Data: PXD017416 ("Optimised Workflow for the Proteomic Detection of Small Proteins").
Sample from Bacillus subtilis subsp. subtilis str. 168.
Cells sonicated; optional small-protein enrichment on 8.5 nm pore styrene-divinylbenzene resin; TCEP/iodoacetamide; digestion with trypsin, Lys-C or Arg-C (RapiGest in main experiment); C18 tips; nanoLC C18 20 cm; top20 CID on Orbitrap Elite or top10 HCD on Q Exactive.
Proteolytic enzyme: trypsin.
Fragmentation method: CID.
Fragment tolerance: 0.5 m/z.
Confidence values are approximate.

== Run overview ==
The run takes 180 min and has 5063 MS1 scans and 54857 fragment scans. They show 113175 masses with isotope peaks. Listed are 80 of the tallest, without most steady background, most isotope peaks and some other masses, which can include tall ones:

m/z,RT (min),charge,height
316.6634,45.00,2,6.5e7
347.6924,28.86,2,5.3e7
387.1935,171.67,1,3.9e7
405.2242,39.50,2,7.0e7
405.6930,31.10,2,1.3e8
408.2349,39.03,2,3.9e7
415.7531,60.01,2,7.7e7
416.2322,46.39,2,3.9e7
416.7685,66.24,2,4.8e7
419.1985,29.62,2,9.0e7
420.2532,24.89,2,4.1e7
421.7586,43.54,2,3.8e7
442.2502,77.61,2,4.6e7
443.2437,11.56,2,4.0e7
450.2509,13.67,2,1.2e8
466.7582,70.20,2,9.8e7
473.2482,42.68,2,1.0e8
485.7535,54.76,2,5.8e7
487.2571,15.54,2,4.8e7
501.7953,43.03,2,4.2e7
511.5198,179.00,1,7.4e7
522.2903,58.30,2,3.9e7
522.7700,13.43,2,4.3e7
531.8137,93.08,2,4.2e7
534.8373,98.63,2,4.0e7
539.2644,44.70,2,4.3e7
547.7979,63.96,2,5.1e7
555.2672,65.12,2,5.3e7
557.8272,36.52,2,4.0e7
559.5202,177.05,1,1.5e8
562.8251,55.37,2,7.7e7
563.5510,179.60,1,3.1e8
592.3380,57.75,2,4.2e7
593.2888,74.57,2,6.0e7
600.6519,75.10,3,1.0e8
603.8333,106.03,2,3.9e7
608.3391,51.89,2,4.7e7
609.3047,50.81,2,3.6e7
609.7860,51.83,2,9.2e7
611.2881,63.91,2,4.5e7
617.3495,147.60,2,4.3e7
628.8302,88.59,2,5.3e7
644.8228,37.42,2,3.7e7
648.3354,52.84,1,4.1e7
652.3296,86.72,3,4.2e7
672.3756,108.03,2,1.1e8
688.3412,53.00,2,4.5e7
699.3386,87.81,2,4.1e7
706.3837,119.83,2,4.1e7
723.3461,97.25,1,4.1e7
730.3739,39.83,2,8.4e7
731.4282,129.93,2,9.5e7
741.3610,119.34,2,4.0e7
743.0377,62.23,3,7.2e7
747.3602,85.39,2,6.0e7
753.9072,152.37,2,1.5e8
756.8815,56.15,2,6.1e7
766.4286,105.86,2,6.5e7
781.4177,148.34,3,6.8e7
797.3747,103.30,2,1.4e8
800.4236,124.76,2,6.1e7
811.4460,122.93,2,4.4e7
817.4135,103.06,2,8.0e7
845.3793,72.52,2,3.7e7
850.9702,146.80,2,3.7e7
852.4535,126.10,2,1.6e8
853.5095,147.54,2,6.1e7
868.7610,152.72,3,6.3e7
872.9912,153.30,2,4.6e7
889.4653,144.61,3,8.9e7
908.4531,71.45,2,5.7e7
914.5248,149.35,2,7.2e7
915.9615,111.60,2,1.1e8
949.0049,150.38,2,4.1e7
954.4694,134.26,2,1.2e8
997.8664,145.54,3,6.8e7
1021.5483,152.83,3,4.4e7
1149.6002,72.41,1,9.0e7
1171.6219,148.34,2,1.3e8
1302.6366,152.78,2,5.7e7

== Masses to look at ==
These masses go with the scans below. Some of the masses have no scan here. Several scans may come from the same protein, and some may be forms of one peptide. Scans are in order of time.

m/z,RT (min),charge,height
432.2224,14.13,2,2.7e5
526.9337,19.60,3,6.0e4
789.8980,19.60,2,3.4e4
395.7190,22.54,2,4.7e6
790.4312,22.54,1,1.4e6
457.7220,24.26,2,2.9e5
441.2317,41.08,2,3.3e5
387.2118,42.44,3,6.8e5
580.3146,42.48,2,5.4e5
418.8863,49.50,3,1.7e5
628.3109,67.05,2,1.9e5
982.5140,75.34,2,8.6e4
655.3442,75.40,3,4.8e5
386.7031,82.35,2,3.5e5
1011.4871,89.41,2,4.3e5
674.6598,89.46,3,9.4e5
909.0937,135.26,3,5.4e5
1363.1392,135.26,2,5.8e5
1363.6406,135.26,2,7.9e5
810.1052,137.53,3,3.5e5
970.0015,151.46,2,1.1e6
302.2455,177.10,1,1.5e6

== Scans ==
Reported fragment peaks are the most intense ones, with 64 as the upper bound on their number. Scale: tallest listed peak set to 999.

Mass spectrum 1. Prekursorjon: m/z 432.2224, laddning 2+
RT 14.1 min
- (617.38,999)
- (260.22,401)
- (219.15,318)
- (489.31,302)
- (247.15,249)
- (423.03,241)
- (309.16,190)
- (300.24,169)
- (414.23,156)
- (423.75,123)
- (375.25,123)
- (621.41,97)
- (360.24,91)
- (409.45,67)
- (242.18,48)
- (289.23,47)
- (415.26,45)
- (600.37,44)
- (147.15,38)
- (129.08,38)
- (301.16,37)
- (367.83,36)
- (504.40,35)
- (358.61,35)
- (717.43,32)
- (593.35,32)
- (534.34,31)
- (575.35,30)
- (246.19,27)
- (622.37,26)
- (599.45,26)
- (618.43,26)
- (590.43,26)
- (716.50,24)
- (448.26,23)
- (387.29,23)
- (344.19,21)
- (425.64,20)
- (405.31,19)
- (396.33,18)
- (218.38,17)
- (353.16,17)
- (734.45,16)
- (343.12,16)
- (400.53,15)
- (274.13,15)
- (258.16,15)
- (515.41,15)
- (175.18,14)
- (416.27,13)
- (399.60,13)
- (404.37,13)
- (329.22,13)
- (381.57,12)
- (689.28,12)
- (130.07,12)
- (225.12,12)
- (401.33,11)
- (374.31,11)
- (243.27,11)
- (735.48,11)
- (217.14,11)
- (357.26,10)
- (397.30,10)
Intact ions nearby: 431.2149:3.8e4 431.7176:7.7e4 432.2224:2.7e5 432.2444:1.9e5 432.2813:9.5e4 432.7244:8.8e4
Likeliest peptide: FVQEANR
How sure: 99%
Not ruled out: none in contention
Protein: HPr-like protein Crh (crh, O06976)
Assignments: {"a2": 219.15, "b2": 247.15, "y2": 289.23, "y5-H2O^2": 300.24, "y5^2": 309.16, "y3": 360.24, "b3": 375.25, "precursor-H2O^2": 423.03, "y4": 489.31, "b4": 504.40, "b5": 575.35, "y5-NH3": 600.37, "y5": 617.38, "y5 isotope": 618.43, "y6": 716.50}

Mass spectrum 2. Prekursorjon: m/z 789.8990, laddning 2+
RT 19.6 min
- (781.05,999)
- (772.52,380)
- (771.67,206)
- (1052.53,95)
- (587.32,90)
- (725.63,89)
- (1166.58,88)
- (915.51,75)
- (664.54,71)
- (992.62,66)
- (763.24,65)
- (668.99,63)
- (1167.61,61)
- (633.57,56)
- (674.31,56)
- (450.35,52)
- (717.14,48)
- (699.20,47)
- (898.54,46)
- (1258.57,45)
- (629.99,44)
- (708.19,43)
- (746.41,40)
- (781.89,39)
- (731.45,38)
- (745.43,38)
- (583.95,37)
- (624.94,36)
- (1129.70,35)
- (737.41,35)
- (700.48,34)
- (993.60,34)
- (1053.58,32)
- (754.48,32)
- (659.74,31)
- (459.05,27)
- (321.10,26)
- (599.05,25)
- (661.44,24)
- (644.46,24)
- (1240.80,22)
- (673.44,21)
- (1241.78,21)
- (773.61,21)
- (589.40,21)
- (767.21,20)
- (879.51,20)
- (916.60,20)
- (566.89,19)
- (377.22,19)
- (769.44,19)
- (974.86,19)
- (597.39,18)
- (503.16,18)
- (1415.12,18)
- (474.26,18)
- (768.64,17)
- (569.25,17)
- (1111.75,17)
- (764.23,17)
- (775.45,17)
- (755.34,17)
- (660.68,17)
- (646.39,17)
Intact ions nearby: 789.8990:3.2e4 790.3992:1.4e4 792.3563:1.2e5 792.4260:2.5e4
Likeliest peptide: ELAVNHQSLHESSK
How sure: 99%
Not ruled out: none in contention
Protein: Uncharacterized protein YxbC (yxbC, P46327)
Assignments: {"y3": 321.10, "y4": 450.35, "y10^2": 583.95, "y5": 587.32, "y11^2": 633.57, "b6-H2O": 646.39, "y12^2": 668.99, "y6": 700.48, "y13^2": 725.63, "y7-H2O": 769.44, "b7-NH3": 775.45, "precursor-H2O^2": 781.05, "b8": 879.51, "y8-NH3": 898.54, "y8": 915.51, "y8 isotope": 916.60, "b9": 992.62, "b9 isotope": 993.60, "y9": 1052.53, "y9 isotope": 1053.58, "b10": 1129.70, "y10": 1166.58, "y10 isotope": 1167.61, "b11-H2O": 1240.80, "b11": 1258.57}

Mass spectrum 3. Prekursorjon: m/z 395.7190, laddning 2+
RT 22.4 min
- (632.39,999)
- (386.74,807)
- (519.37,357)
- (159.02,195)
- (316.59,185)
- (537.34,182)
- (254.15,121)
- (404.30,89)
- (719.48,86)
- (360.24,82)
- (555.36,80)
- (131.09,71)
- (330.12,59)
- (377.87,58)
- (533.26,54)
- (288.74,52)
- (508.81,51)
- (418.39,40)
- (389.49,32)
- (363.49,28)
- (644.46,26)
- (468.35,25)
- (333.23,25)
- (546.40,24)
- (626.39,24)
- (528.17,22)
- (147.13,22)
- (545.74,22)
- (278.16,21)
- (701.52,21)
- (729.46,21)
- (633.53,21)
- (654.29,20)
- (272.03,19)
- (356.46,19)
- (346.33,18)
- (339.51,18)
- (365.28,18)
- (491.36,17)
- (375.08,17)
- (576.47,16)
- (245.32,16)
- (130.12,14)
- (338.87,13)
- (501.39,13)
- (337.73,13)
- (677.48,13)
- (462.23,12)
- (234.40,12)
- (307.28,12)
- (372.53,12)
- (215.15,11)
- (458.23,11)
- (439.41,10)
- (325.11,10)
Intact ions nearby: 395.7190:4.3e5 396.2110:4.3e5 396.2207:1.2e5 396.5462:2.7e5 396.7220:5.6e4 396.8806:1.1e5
Likeliest peptide: ASLDASVK
How sure: 99%
Not ruled out: none in contention
Protein: Enoyl-[acyl-carrier-protein] reductase [NADH] FabI (fabI, P54616)
Assignments: {"a2": 131.09, "y1": 147.13, "b2": 159.02, "b3-H2O": 254.15, "y6^2": 316.59, "y3": 333.23, "y7^2": 360.24, "precursor-H2O^2": 386.74, "y4": 404.30, "y5": 519.37, "b7-H2O": 626.39, "y6": 632.39, "y6 isotope": 633.53, "b7": 644.46, "y7-H2O": 701.52, "y7": 719.48}

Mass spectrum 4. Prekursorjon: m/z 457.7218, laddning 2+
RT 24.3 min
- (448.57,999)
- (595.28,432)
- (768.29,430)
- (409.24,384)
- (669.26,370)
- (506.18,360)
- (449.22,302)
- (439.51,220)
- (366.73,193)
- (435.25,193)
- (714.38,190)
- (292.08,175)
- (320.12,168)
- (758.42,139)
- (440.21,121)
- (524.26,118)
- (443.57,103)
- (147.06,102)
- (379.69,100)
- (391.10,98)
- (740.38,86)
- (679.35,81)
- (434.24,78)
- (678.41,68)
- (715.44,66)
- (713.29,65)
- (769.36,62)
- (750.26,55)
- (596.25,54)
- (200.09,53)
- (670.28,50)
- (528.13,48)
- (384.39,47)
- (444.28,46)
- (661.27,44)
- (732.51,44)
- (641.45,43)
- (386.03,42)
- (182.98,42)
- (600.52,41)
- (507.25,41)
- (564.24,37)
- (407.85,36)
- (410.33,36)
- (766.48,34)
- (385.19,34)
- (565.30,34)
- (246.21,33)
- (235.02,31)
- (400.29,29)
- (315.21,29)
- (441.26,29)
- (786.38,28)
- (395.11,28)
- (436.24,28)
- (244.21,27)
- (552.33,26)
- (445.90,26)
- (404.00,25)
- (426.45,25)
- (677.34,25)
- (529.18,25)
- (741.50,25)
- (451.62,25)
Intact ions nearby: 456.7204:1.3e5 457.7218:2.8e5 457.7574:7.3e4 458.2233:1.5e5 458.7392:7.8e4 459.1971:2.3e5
Likeliest peptide: RYFDDAK
How sure: 50%
Not ruled out: none of these (50%)
Protein: DUF6179 domain-containing protein (P5658_23535, A0AC61Z5C4), if the peptide is right
Assignments: {"y1": 147.06, "y2-H2O": 200.09, "a2": 292.08, "y3-H2O": 315.21, "b2": 320.12, "y6^2": 379.69, "precursor-H2O^2": 448.57, "b4-H2O": 564.24, "y5": 595.28, "y5 isotope": 596.25, "b5-H2O": 679.35, "y6-H2O or a6": 740.38, "b6-H2O": 750.26, "y6": 758.42, "b6": 768.29, "b6 isotope": 769.36}

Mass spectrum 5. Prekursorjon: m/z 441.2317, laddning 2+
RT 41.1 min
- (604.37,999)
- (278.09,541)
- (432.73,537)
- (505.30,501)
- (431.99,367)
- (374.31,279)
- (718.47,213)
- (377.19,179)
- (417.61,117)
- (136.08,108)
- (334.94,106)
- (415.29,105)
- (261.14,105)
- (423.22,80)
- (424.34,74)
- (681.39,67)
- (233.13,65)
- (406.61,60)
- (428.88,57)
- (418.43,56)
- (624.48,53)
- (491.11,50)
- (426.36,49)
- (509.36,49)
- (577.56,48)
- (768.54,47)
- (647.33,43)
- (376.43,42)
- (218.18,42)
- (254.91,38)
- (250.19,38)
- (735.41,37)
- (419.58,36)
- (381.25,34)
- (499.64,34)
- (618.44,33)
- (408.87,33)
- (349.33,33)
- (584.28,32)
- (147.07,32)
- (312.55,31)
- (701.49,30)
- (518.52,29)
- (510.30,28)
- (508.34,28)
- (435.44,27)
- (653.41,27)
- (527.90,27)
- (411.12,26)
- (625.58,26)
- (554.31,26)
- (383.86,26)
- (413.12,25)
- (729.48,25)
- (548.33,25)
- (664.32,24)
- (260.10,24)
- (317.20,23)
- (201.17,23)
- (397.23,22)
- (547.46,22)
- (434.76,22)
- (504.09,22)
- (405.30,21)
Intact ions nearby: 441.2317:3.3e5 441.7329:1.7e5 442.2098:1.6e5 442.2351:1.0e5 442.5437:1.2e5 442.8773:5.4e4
Likeliest peptide: YNVMGVAK
How sure: 99%
Not ruled out: none in contention
Protein: Enoyl-[acyl-carrier-protein] reductase [NADH] FabI (fabI, P54616)
Assignments: {"y1": 147.07, "y2-NH3": 201.17, "y2": 218.18, "a2": 250.19, "b2-H2O": 260.10, "b2-NH3": 261.14, "b2": 278.09, "y3": 317.20, "y4": 374.31, "b3": 377.19, "precursor-H2O^2": 431.99, "y5": 505.30, "b4": 508.34, "b5-NH3": 548.33, "y6": 604.37, "b6-NH3": 647.33, "b6": 664.32, "y7": 718.47, "b7": 735.41}

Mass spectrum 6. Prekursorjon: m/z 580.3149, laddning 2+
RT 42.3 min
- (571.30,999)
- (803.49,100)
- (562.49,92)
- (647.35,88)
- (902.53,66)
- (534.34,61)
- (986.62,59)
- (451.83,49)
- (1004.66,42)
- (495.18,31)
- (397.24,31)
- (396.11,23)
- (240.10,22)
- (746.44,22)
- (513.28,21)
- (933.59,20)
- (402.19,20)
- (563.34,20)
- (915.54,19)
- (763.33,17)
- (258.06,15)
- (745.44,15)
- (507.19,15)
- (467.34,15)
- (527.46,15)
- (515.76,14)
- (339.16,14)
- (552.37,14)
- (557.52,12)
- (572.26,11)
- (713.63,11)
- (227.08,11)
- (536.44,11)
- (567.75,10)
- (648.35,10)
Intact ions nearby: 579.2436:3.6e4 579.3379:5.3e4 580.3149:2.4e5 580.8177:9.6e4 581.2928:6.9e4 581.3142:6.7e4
Likeliest peptide: EQVGVIHGIAH
How sure: 99%
Not ruled out: none in contention
Protein: Enoyl-[acyl-carrier-protein] reductase [NADH] FabI (fabI, P54616)
Assignments: {"b2-H2O": 240.10, "b4-H2O": 396.11, "y9^2": 451.83, "b5-H2O": 495.18, "b5": 513.28, "y5": 534.34, "precursor-H2O^2": 571.30, "y6": 647.35, "y6 isotope": 648.35, "y8": 803.49, "y9": 902.53, "b9": 933.59, "b10-H2O": 986.62, "b10": 1004.66}

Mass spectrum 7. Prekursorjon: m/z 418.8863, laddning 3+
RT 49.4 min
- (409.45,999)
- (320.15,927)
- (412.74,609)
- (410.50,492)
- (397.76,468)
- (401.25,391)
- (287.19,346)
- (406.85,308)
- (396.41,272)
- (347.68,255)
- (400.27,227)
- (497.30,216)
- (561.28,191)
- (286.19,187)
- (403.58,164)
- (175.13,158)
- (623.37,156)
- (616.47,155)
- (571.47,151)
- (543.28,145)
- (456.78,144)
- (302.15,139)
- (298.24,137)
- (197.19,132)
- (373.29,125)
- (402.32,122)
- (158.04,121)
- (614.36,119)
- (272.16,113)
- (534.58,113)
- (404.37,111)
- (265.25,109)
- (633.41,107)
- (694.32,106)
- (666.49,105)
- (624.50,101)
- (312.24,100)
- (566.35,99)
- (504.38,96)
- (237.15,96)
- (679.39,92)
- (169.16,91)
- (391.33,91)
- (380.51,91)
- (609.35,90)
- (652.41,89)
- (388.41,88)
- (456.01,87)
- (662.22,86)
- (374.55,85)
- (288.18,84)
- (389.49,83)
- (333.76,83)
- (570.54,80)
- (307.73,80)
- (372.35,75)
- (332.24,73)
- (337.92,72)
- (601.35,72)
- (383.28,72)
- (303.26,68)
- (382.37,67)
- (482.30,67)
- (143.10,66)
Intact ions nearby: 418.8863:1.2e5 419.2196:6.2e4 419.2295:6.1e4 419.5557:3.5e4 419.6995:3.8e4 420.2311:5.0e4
Likeliest peptide: SVH[Carbamidomethyl]ELAGTLDR
How sure: 35%
Not ruled out: [Carbamidomethyl]-SVHELAGTLDR (15%); SVHE[Carbamidomethyl]LAGTLDR (10%); none of these (40%)
Protein: Enoyl-[acyl-carrier-protein] reductase [NADH] FabI (fabI, P54616), if the peptide is right
Assignments for the leading candidate: {"b2-H2O": 169.16, "y1": 175.13, "b5^2": 312.24, "b6^2": 347.68, "y7^2": 373.29, "a4": 482.30, "y4": 504.38, "y5": 561.28, "b5": 623.37, "b6": 694.32}

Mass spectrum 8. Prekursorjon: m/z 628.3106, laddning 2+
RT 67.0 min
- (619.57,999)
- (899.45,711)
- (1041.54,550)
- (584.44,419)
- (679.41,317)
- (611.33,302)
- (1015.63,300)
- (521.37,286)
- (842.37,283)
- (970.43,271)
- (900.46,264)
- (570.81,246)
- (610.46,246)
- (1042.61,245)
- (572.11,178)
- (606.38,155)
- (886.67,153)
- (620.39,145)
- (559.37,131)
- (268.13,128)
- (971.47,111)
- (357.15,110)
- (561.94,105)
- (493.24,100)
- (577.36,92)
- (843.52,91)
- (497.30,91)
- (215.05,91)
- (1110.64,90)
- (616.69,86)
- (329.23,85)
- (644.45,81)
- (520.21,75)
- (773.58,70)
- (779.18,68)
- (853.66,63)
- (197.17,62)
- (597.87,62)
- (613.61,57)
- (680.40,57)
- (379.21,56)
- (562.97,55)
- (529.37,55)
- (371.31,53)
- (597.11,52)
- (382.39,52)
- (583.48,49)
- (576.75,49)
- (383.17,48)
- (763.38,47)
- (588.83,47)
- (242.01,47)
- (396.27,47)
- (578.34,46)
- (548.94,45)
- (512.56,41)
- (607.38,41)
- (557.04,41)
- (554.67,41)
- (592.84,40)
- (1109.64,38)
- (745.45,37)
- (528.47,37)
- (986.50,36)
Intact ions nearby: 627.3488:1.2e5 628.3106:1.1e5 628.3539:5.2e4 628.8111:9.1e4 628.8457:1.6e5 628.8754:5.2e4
Likeliest peptide: LTAAGYWNTMK
How sure: 99%
Not ruled out: none in contention
Protein: Peptidoglycan endopeptidase LytF (lytF, O07532)
Assignments: {"b2-H2O": 197.17, "b2": 215.05, "b3-H2O": 268.13, "a4": 329.23, "b4": 357.15, "y3": 379.21, "b5-H2O": 396.27, "y4": 493.24, "y9^2": 521.37, "b6-H2O": 559.37, "y10^2": 572.11, "b6": 577.36, "b6 isotope": 578.34, "precursor-H2O^2": 619.57, "y5": 679.41, "y5 isotope": 680.40, "b7-H2O": 745.45, "b7": 763.38, "y6": 842.37, "y6 isotope": 843.52, "y7": 899.45, "y7 isotope": 900.46, "y8": 970.43, "y8 isotope": 971.47, "y9": 1041.54, "y9 isotope": 1042.61, "b10": 1109.64}

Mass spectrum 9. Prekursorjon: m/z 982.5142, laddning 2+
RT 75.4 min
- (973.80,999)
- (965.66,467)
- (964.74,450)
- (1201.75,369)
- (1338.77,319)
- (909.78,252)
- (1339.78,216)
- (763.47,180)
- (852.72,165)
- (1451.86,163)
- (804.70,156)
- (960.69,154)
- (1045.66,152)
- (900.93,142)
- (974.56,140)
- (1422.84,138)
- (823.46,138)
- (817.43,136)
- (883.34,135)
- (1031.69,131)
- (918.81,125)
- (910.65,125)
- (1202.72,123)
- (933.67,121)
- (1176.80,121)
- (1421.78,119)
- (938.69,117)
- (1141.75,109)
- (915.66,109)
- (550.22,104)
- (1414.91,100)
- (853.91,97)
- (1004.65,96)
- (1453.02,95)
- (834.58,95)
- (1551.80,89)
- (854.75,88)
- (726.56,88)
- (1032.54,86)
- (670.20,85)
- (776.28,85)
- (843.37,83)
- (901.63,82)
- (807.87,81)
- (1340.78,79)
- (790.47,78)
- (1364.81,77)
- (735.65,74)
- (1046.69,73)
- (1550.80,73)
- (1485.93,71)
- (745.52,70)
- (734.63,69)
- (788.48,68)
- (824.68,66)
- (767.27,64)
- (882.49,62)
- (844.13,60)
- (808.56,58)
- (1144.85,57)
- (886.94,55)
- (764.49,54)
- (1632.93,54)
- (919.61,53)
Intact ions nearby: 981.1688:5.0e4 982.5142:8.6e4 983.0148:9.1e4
Relative to scan 6, this peptide measures about 804.40 Da heavier. Shared peaks include that scan's b9 and b10. Moved by the same mass: that scan's y5 to 1338.77 (y12 here), y6 to 1451.86 (y13 here).
Likeliest peptide: EQVGVIHGIAHC[Carbamidomethyl]IAFANK
How sure: 99%
Not ruled out: none in contention
Protein: Enoyl-[acyl-carrier-protein] reductase [NADH] FabI (fabI, P54616)
Assignments: {"y12^2": 670.20, "y13^2": 726.56, "a7": 735.65, "b7-H2O": 745.52, "b7": 763.47, "b7 isotope": 764.49, "y14^2": 776.28, "y15^2": 804.70, "y7": 823.46, "b16^2": 852.72, "b9-H2O": 915.66, "b9": 933.67, "y8": 960.69, "precursor-H2O^2": 973.80, "b10": 1004.65, "y9": 1031.69, "y9 isotope": 1032.54, "b11": 1141.75, "y10": 1144.85, "y11": 1201.75, "y11 isotope": 1202.72, "y12": 1338.77, "y12 isotope": 1339.78, "b13": 1414.91, "y13": 1451.86, "y13 isotope": 1453.02, "b14": 1485.93, "y14": 1550.80, "b15": 1632.93}

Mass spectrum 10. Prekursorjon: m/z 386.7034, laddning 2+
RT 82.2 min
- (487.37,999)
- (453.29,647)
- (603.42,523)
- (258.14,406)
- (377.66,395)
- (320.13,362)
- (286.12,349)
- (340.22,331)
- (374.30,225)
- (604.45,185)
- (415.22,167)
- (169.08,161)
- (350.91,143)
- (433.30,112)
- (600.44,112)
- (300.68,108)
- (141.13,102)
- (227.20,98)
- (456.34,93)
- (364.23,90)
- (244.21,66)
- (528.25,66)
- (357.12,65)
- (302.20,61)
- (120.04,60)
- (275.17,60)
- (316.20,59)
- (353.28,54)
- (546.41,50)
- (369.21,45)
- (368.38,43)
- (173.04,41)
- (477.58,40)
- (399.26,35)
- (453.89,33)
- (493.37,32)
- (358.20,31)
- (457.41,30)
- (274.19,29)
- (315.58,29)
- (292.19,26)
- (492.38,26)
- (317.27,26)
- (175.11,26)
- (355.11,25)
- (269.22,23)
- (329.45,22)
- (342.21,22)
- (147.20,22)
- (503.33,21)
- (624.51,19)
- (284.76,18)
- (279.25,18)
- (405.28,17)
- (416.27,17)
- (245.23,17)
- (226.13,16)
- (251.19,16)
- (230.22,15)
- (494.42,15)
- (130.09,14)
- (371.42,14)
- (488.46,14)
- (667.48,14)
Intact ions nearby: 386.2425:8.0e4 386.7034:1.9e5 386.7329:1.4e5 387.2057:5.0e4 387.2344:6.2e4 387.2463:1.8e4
Likeliest peptide: DGFLLAH
How sure: 98%
Not ruled out: none in contention
Protein: Enoyl-[acyl-carrier-protein] reductase [NADH] FabI (fabI, P54616)
Assignments: {"imm. F": 120.04, "b2": 173.04, "y2": 227.20, "a3": 292.19, "y5^2": 300.68, "b3-H2O": 302.20, "b3": 320.13, "y3": 340.22, "precursor-H2O^2": 377.66, "b4-H2O": 415.22, "b4-H2O isotope": 416.27, "b4": 433.30, "y4": 453.29, "b5-H2O": 528.25, "b5": 546.41, "y5": 600.44}

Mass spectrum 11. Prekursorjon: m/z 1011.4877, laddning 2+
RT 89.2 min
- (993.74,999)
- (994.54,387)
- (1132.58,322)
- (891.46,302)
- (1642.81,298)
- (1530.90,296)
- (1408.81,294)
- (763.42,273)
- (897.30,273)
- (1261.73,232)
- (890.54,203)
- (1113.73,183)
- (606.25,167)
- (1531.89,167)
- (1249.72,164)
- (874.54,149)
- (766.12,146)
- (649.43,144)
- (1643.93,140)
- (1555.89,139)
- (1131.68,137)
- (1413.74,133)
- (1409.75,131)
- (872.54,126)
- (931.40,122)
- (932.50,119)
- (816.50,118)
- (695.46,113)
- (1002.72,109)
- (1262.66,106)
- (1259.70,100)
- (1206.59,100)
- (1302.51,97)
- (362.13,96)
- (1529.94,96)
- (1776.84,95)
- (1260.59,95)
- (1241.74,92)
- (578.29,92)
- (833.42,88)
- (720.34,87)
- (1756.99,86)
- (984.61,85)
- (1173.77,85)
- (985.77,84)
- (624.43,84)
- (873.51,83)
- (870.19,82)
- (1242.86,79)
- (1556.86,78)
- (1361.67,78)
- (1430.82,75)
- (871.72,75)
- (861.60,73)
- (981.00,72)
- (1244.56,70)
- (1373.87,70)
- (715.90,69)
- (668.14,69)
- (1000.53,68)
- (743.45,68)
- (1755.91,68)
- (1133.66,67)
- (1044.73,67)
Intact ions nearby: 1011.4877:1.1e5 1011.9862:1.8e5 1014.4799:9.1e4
Likeliest peptide: EHLSFFEQLQNSQSEAK
How sure: 90%
Not ruled out: none in contention
Protein: Uncharacterized protein YwpF (ywpF, P94588)
Assignments: {"y6": 649.43, "b6-H2O": 743.45, "y7": 763.42, "b7-H2O": 872.54, "y8-NH3": 874.54, "b7": 890.54, "y8": 891.46, "b8-H2O": 1000.53, "precursor-H2O^2": 1002.72, "b9-H2O": 1113.73, "b9": 1131.68, "y10": 1132.58, "y10 isotope": 1133.66, "b10-H2O": 1241.74, "b10-H2O isotope": 1242.86, "y11-NH3": 1244.56, "b10": 1259.70, "b10 isotope": 1260.59, "y11": 1261.73, "y11 isotope": 1262.66, "b11": 1373.87, "y12": 1408.81, "y12 isotope": 1409.75, "y13": 1555.89, "y13 isotope": 1556.86, "y14": 1642.81, "y14 isotope": 1643.93, "y15": 1755.91, "y15 isotope": 1756.99}

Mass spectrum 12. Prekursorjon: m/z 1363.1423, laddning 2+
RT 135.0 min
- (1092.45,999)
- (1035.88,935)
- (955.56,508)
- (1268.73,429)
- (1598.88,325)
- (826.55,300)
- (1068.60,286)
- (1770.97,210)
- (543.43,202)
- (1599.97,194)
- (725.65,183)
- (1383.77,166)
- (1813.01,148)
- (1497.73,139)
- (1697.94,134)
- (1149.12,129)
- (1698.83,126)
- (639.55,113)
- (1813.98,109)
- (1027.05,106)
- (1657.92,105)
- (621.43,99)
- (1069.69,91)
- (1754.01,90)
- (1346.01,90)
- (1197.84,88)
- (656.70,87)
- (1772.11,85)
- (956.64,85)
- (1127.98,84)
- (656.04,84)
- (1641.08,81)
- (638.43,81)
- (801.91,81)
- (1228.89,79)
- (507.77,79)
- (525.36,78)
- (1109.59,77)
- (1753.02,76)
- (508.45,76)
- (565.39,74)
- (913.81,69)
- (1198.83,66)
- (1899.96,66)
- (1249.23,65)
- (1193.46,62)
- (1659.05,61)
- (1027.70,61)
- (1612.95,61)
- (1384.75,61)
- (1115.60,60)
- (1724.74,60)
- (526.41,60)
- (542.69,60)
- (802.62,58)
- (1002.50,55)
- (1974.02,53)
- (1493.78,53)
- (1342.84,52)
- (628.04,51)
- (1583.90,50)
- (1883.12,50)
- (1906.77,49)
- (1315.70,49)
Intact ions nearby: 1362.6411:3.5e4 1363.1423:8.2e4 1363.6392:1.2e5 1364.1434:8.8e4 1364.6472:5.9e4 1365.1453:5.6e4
Likeliest peptide: NDSIILPC[Carbamidomethyl]DVTNDAEIETC[Carbamidomethyl]FASIK
How sure: 99%
Not ruled out: none in contention
Protein: Enoyl-[acyl-carrier-protein] reductase [NADH] FabI (fabI, P54616)
Assignments: {"b5-H2O": 525.36, "b5": 543.43, "y5": 565.39, "b6-H2O": 638.43, "b6-NH3": 639.55, "a7 or y6": 725.65, "y7": 826.55, "y8": 955.56, "y8 isotope": 956.64, "y18^2": 1035.88, "y9": 1068.60, "y9 isotope": 1069.69, "y19^2": 1092.45, "b10-H2O": 1109.59, "y10": 1197.84, "y10 isotope": 1198.83, "b11": 1228.89, "y11": 1268.73, "b12": 1342.84, "y12": 1383.77, "y12 isotope": 1384.75, "y13": 1497.73, "y14": 1598.88, "y14 isotope": 1599.97, "b15": 1657.92, "b15 isotope": 1659.05, "y15": 1697.94, "y15 isotope": 1698.83, "b16-H2O": 1753.02, "b16-NH3": 1754.01, "b16": 1770.97, "b16 isotope": 1772.11, "y16": 1813.01, "y16 isotope": 1813.98, "b17": 1899.96}

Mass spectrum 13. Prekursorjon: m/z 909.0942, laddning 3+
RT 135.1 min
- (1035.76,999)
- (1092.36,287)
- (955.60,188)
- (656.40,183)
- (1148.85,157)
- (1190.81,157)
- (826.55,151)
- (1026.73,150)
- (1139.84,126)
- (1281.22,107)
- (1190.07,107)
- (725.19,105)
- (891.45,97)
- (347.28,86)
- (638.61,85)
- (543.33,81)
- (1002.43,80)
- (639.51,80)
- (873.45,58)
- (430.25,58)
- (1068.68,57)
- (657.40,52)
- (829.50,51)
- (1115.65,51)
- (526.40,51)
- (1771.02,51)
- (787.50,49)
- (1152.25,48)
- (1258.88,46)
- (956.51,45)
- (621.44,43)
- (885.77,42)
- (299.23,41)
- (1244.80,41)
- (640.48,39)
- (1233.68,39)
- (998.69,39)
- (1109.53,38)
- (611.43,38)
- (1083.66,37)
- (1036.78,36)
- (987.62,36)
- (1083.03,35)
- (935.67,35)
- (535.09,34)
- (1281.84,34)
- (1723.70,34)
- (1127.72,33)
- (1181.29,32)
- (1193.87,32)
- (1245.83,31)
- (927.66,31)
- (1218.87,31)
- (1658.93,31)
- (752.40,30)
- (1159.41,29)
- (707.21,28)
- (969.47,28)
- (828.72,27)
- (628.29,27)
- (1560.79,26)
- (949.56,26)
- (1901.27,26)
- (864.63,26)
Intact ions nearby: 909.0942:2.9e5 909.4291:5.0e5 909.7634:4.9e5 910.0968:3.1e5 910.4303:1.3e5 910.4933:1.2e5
The same neutral mass as scan 12, at another charge and at about the same time. Shared peaks include scan 12's b5, b16, y7, y8, y9, y18^2 and y19^2.
Likeliest peptide: NDSIILPC[Carbamidomethyl]DVTNDAEIETC[Carbamidomethyl]FASIK
How sure: 90%
Not ruled out: none in contention
Protein: Enoyl-[acyl-carrier-protein] reductase [NADH] FabI (fabI, P54616)
Assignments: {"b3-H2O": 299.23, "y3": 347.28, "b4": 430.25, "b5": 543.33, "b6": 656.40, "b6 isotope": 657.40, "y7": 826.55, "b15^2": 829.50, "y8": 955.60, "y8 isotope": 956.51, "y18-H2O^2": 1026.73, "y18^2": 1035.76, "y9": 1068.68, "y19-H2O^2": 1083.03, "y19^2": 1092.36, "b10-H2O": 1109.53, "b10": 1127.72, "y20-H2O^2": 1139.84, "y20^2": 1148.85, "b21^2": 1190.07, "b22^2": 1233.68, "b23-H2O^2": 1281.22, "b16": 1771.02}

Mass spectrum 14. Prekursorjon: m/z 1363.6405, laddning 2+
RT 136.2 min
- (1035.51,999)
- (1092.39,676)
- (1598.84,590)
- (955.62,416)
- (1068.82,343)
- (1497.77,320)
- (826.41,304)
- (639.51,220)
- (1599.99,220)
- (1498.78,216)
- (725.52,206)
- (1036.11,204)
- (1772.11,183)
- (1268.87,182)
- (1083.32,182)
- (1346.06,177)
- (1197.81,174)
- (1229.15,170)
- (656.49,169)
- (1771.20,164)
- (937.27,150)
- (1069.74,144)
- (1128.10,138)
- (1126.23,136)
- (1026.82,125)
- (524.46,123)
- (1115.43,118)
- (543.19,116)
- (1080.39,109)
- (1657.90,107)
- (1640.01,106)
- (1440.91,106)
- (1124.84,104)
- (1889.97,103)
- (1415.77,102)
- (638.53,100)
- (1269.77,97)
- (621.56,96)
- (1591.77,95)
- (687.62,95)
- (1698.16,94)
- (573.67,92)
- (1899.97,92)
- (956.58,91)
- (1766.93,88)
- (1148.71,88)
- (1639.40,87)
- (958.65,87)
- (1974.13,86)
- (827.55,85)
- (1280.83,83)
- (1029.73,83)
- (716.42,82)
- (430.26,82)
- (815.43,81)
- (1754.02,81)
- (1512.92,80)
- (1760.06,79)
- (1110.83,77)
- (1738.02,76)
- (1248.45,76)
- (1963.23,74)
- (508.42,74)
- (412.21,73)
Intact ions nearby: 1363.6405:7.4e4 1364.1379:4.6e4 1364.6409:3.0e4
Likeliest peptide: NDSIILPC[Carbamidomethyl]DVTNDAEIETC[Carbamidomethyl]FASIK picked at isotope +1
How sure: 99%
Not ruled out: none in contention
Protein: Enoyl-[acyl-carrier-protein] reductase [NADH] FabI (fabI, P54616)
Assignments: {"b4-H2O": 412.21, "b4": 430.26, "b5": 543.19, "b6-H2O": 638.53, "b6-NH3": 639.51, "b6": 656.49, "y6": 725.52, "y7": 826.41, "y7 isotope": 827.55, "y8": 955.62, "y8 isotope": 956.58, "y18-H2O^2": 1026.82, "y18^2": 1035.51, "y9": 1068.82, "y9 isotope": 1069.74, "y19-H2O^2": 1083.32, "y19^2": 1092.39, "b10-NH3": 1110.83, "y20^2": 1148.71, "y10": 1197.81, "y11": 1268.87, "y11 isotope": 1269.77, "b13-NH3": 1440.91, "y13": 1497.77, "y13 isotope": 1498.78, "y14": 1598.84, "y14 isotope": 1599.99, "b15-H2O": 1640.01, "b15": 1657.90, "y15": 1698.16, "b16-NH3": 1754.02, "b16": 1771.20, "b16 isotope": 1772.11, "b17": 1899.97}

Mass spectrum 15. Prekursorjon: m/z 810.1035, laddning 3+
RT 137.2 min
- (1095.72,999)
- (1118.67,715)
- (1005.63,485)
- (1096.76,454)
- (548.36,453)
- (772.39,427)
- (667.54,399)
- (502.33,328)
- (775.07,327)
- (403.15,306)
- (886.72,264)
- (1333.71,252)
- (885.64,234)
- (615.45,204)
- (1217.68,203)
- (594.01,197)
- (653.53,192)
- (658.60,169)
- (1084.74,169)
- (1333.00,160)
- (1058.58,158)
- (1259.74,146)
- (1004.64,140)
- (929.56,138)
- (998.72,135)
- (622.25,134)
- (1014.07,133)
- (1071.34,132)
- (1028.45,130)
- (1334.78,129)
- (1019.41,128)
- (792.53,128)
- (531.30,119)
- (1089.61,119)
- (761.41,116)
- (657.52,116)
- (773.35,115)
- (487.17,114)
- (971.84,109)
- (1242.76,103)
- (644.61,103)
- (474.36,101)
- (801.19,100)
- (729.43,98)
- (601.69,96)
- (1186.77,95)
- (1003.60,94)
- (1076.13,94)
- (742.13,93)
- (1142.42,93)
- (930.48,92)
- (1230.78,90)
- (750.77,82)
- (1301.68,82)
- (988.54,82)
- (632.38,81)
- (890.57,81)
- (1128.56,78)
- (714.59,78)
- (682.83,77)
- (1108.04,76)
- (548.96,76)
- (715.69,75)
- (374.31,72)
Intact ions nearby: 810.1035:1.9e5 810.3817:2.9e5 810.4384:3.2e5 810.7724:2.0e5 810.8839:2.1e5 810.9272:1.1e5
Likeliest peptide: VDKEEQSIEQFPLIDGLIINK
How sure: 99%
Not ruled out: none in contention
Protein: Uncharacterized protein YwpF (ywpF, P94588)
Assignments: {"y3": 374.31, "y10^2": 548.36, "b10^2": 594.01, "y11^2": 622.25, "y6": 657.52, "b11-H2O^2": 658.60, "b11^2": 667.54, "b6": 729.43, "y13^2": 750.77, "y7 or b13^2": 772.39, "y8": 885.64, "b15^2": 886.72, "b8": 929.56, "b8 isotope": 930.48, "b17^2": 971.84, "y9": 998.72, "b18^2": 1028.45, "b9": 1058.58, "b19^2": 1084.74, "y10": 1095.72, "y10 isotope": 1096.76, "y19^2": 1108.04, "b10": 1186.77, "y11": 1242.76, "b11": 1333.71, "b11 isotope": 1334.78}

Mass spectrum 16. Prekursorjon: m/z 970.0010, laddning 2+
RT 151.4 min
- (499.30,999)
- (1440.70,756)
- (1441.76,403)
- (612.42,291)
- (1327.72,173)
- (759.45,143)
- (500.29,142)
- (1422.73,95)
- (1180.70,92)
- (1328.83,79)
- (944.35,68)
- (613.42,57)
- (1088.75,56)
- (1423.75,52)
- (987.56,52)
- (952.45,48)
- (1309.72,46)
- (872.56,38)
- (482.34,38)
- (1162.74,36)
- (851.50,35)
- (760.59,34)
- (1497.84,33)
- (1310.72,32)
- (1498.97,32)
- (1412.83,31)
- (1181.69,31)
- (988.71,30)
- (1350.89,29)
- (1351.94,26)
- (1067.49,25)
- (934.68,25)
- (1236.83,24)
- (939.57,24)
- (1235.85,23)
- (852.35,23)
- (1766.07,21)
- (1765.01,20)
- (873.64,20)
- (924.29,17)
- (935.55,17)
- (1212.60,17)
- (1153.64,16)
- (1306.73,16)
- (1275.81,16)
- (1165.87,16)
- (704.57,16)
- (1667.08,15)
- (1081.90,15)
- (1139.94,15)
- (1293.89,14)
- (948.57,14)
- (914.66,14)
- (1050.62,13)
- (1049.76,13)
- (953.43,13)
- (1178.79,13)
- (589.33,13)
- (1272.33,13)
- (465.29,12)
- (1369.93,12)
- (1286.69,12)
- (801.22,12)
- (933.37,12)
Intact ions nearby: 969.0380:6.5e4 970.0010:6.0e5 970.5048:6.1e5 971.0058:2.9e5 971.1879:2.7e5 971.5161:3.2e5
Likeliest peptide: GAALEFDFTDLFIPQVR
How sure: 99%
Not ruled out: none in contention
Protein: Uncharacterized protein YxbC (yxbC, P46327)
Assignments: {"y4-NH3": 482.34, "y4": 499.30, "y4 isotope": 500.29, "b6": 589.33, "y5": 612.42, "y5 isotope": 613.42, "y6": 759.45, "y6 isotope": 760.59, "b8": 851.50, "b8 isotope": 852.35, "y7": 872.56, "y7 isotope": 873.64, "b9": 952.45, "b9 isotope": 953.43, "y8": 987.56, "y8 isotope": 988.71, "b10": 1067.49, "y9": 1088.75, "b11": 1180.70, "b11 isotope": 1181.69, "y10": 1235.85, "b12-H2O": 1309.72, "b12-H2O isotope": 1310.72, "b12": 1327.72, "b12 isotope": 1328.83, "a13": 1412.83, "b13-H2O": 1422.73, "b13": 1440.70, "b13 isotope": 1441.76, "y12": 1497.84, "y12 isotope": 1498.97, "b16": 1765.01, "b16 isotope": 1766.07}

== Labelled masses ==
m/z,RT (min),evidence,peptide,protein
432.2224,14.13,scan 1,FVQEANR,crh
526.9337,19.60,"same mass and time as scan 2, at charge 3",ELAVNHQSLHESSK,yxbC
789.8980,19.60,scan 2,ELAVNHQSLHESSK,yxbC
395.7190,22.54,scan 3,ASLDASVK,fabI
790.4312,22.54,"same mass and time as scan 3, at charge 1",ASLDASVK,fabI
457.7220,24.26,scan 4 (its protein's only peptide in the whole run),RYFDDAK (uncertain),"DUF6179 domain-containing protein (A0AC61Z5C4), if the peptide is right (rests on one peptide)"
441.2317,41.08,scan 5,YNVMGVAK,fabI
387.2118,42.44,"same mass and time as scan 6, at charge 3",EQVGVIHGIAH,fabI
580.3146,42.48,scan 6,EQVGVIHGIAH,fabI
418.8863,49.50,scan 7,SVH[Carbamidomethyl]ELAGTLDR (only a guess),"fabI, if the peptide is right"
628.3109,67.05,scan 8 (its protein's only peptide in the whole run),LTAAGYWNTMK,lytF (rests on one peptide)
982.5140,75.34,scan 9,EQVGVIHGIAHC[Carbamidomethyl]IAFANK,fabI
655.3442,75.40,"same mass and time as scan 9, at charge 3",EQVGVIHGIAHC[Carbamidomethyl]IAFANK,fabI
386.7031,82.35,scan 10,DGFLLAH,fabI
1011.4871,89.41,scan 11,EHLSFFEQLQNSQSEAK,ywpF
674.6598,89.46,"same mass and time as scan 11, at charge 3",EHLSFFEQLQNSQSEAK,ywpF
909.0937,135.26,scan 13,NDSIILPC[Carbamidomethyl]DVTNDAEIETC[Carbamidomethyl]FASIK,fabI
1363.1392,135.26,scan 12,NDSIILPC[Carbamidomethyl]DVTNDAEIETC[Carbamidomethyl]FASIK,fabI
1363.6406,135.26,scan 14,NDSIILPC[Carbamidomethyl]DVTNDAEIETC[Carbamidomethyl]FASIK picked at isotope +1,fabI
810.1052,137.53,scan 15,VDKEEQSIEQFPLIDGLIINK,ywpF
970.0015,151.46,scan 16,GAALEFDFTDLFIPQVR,yxbC
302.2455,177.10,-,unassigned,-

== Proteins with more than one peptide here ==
- Scans 2 and 16: 2 peptides of Uncharacterized protein YxbC (yxbC, P46327). These scans cover residues 95-111 and 264-277 of its 330 residues.
- Scans 3, 5, 6, 9, 10, 12, 13 and 14: 6 peptides of Enoyl-[acyl-carrier-protein] reductase [NADH] FabI (fabI, P54616). These scans cover residues 59-100, 113-119 and 158-173 of its 258 residues. Scan 7 may belong here too.
- Scans 11 and 15: 2 peptides of Uncharacterized protein YwpF (ywpF, P94588). These scans cover residues 14-34 and 50-66 of its 136 residues.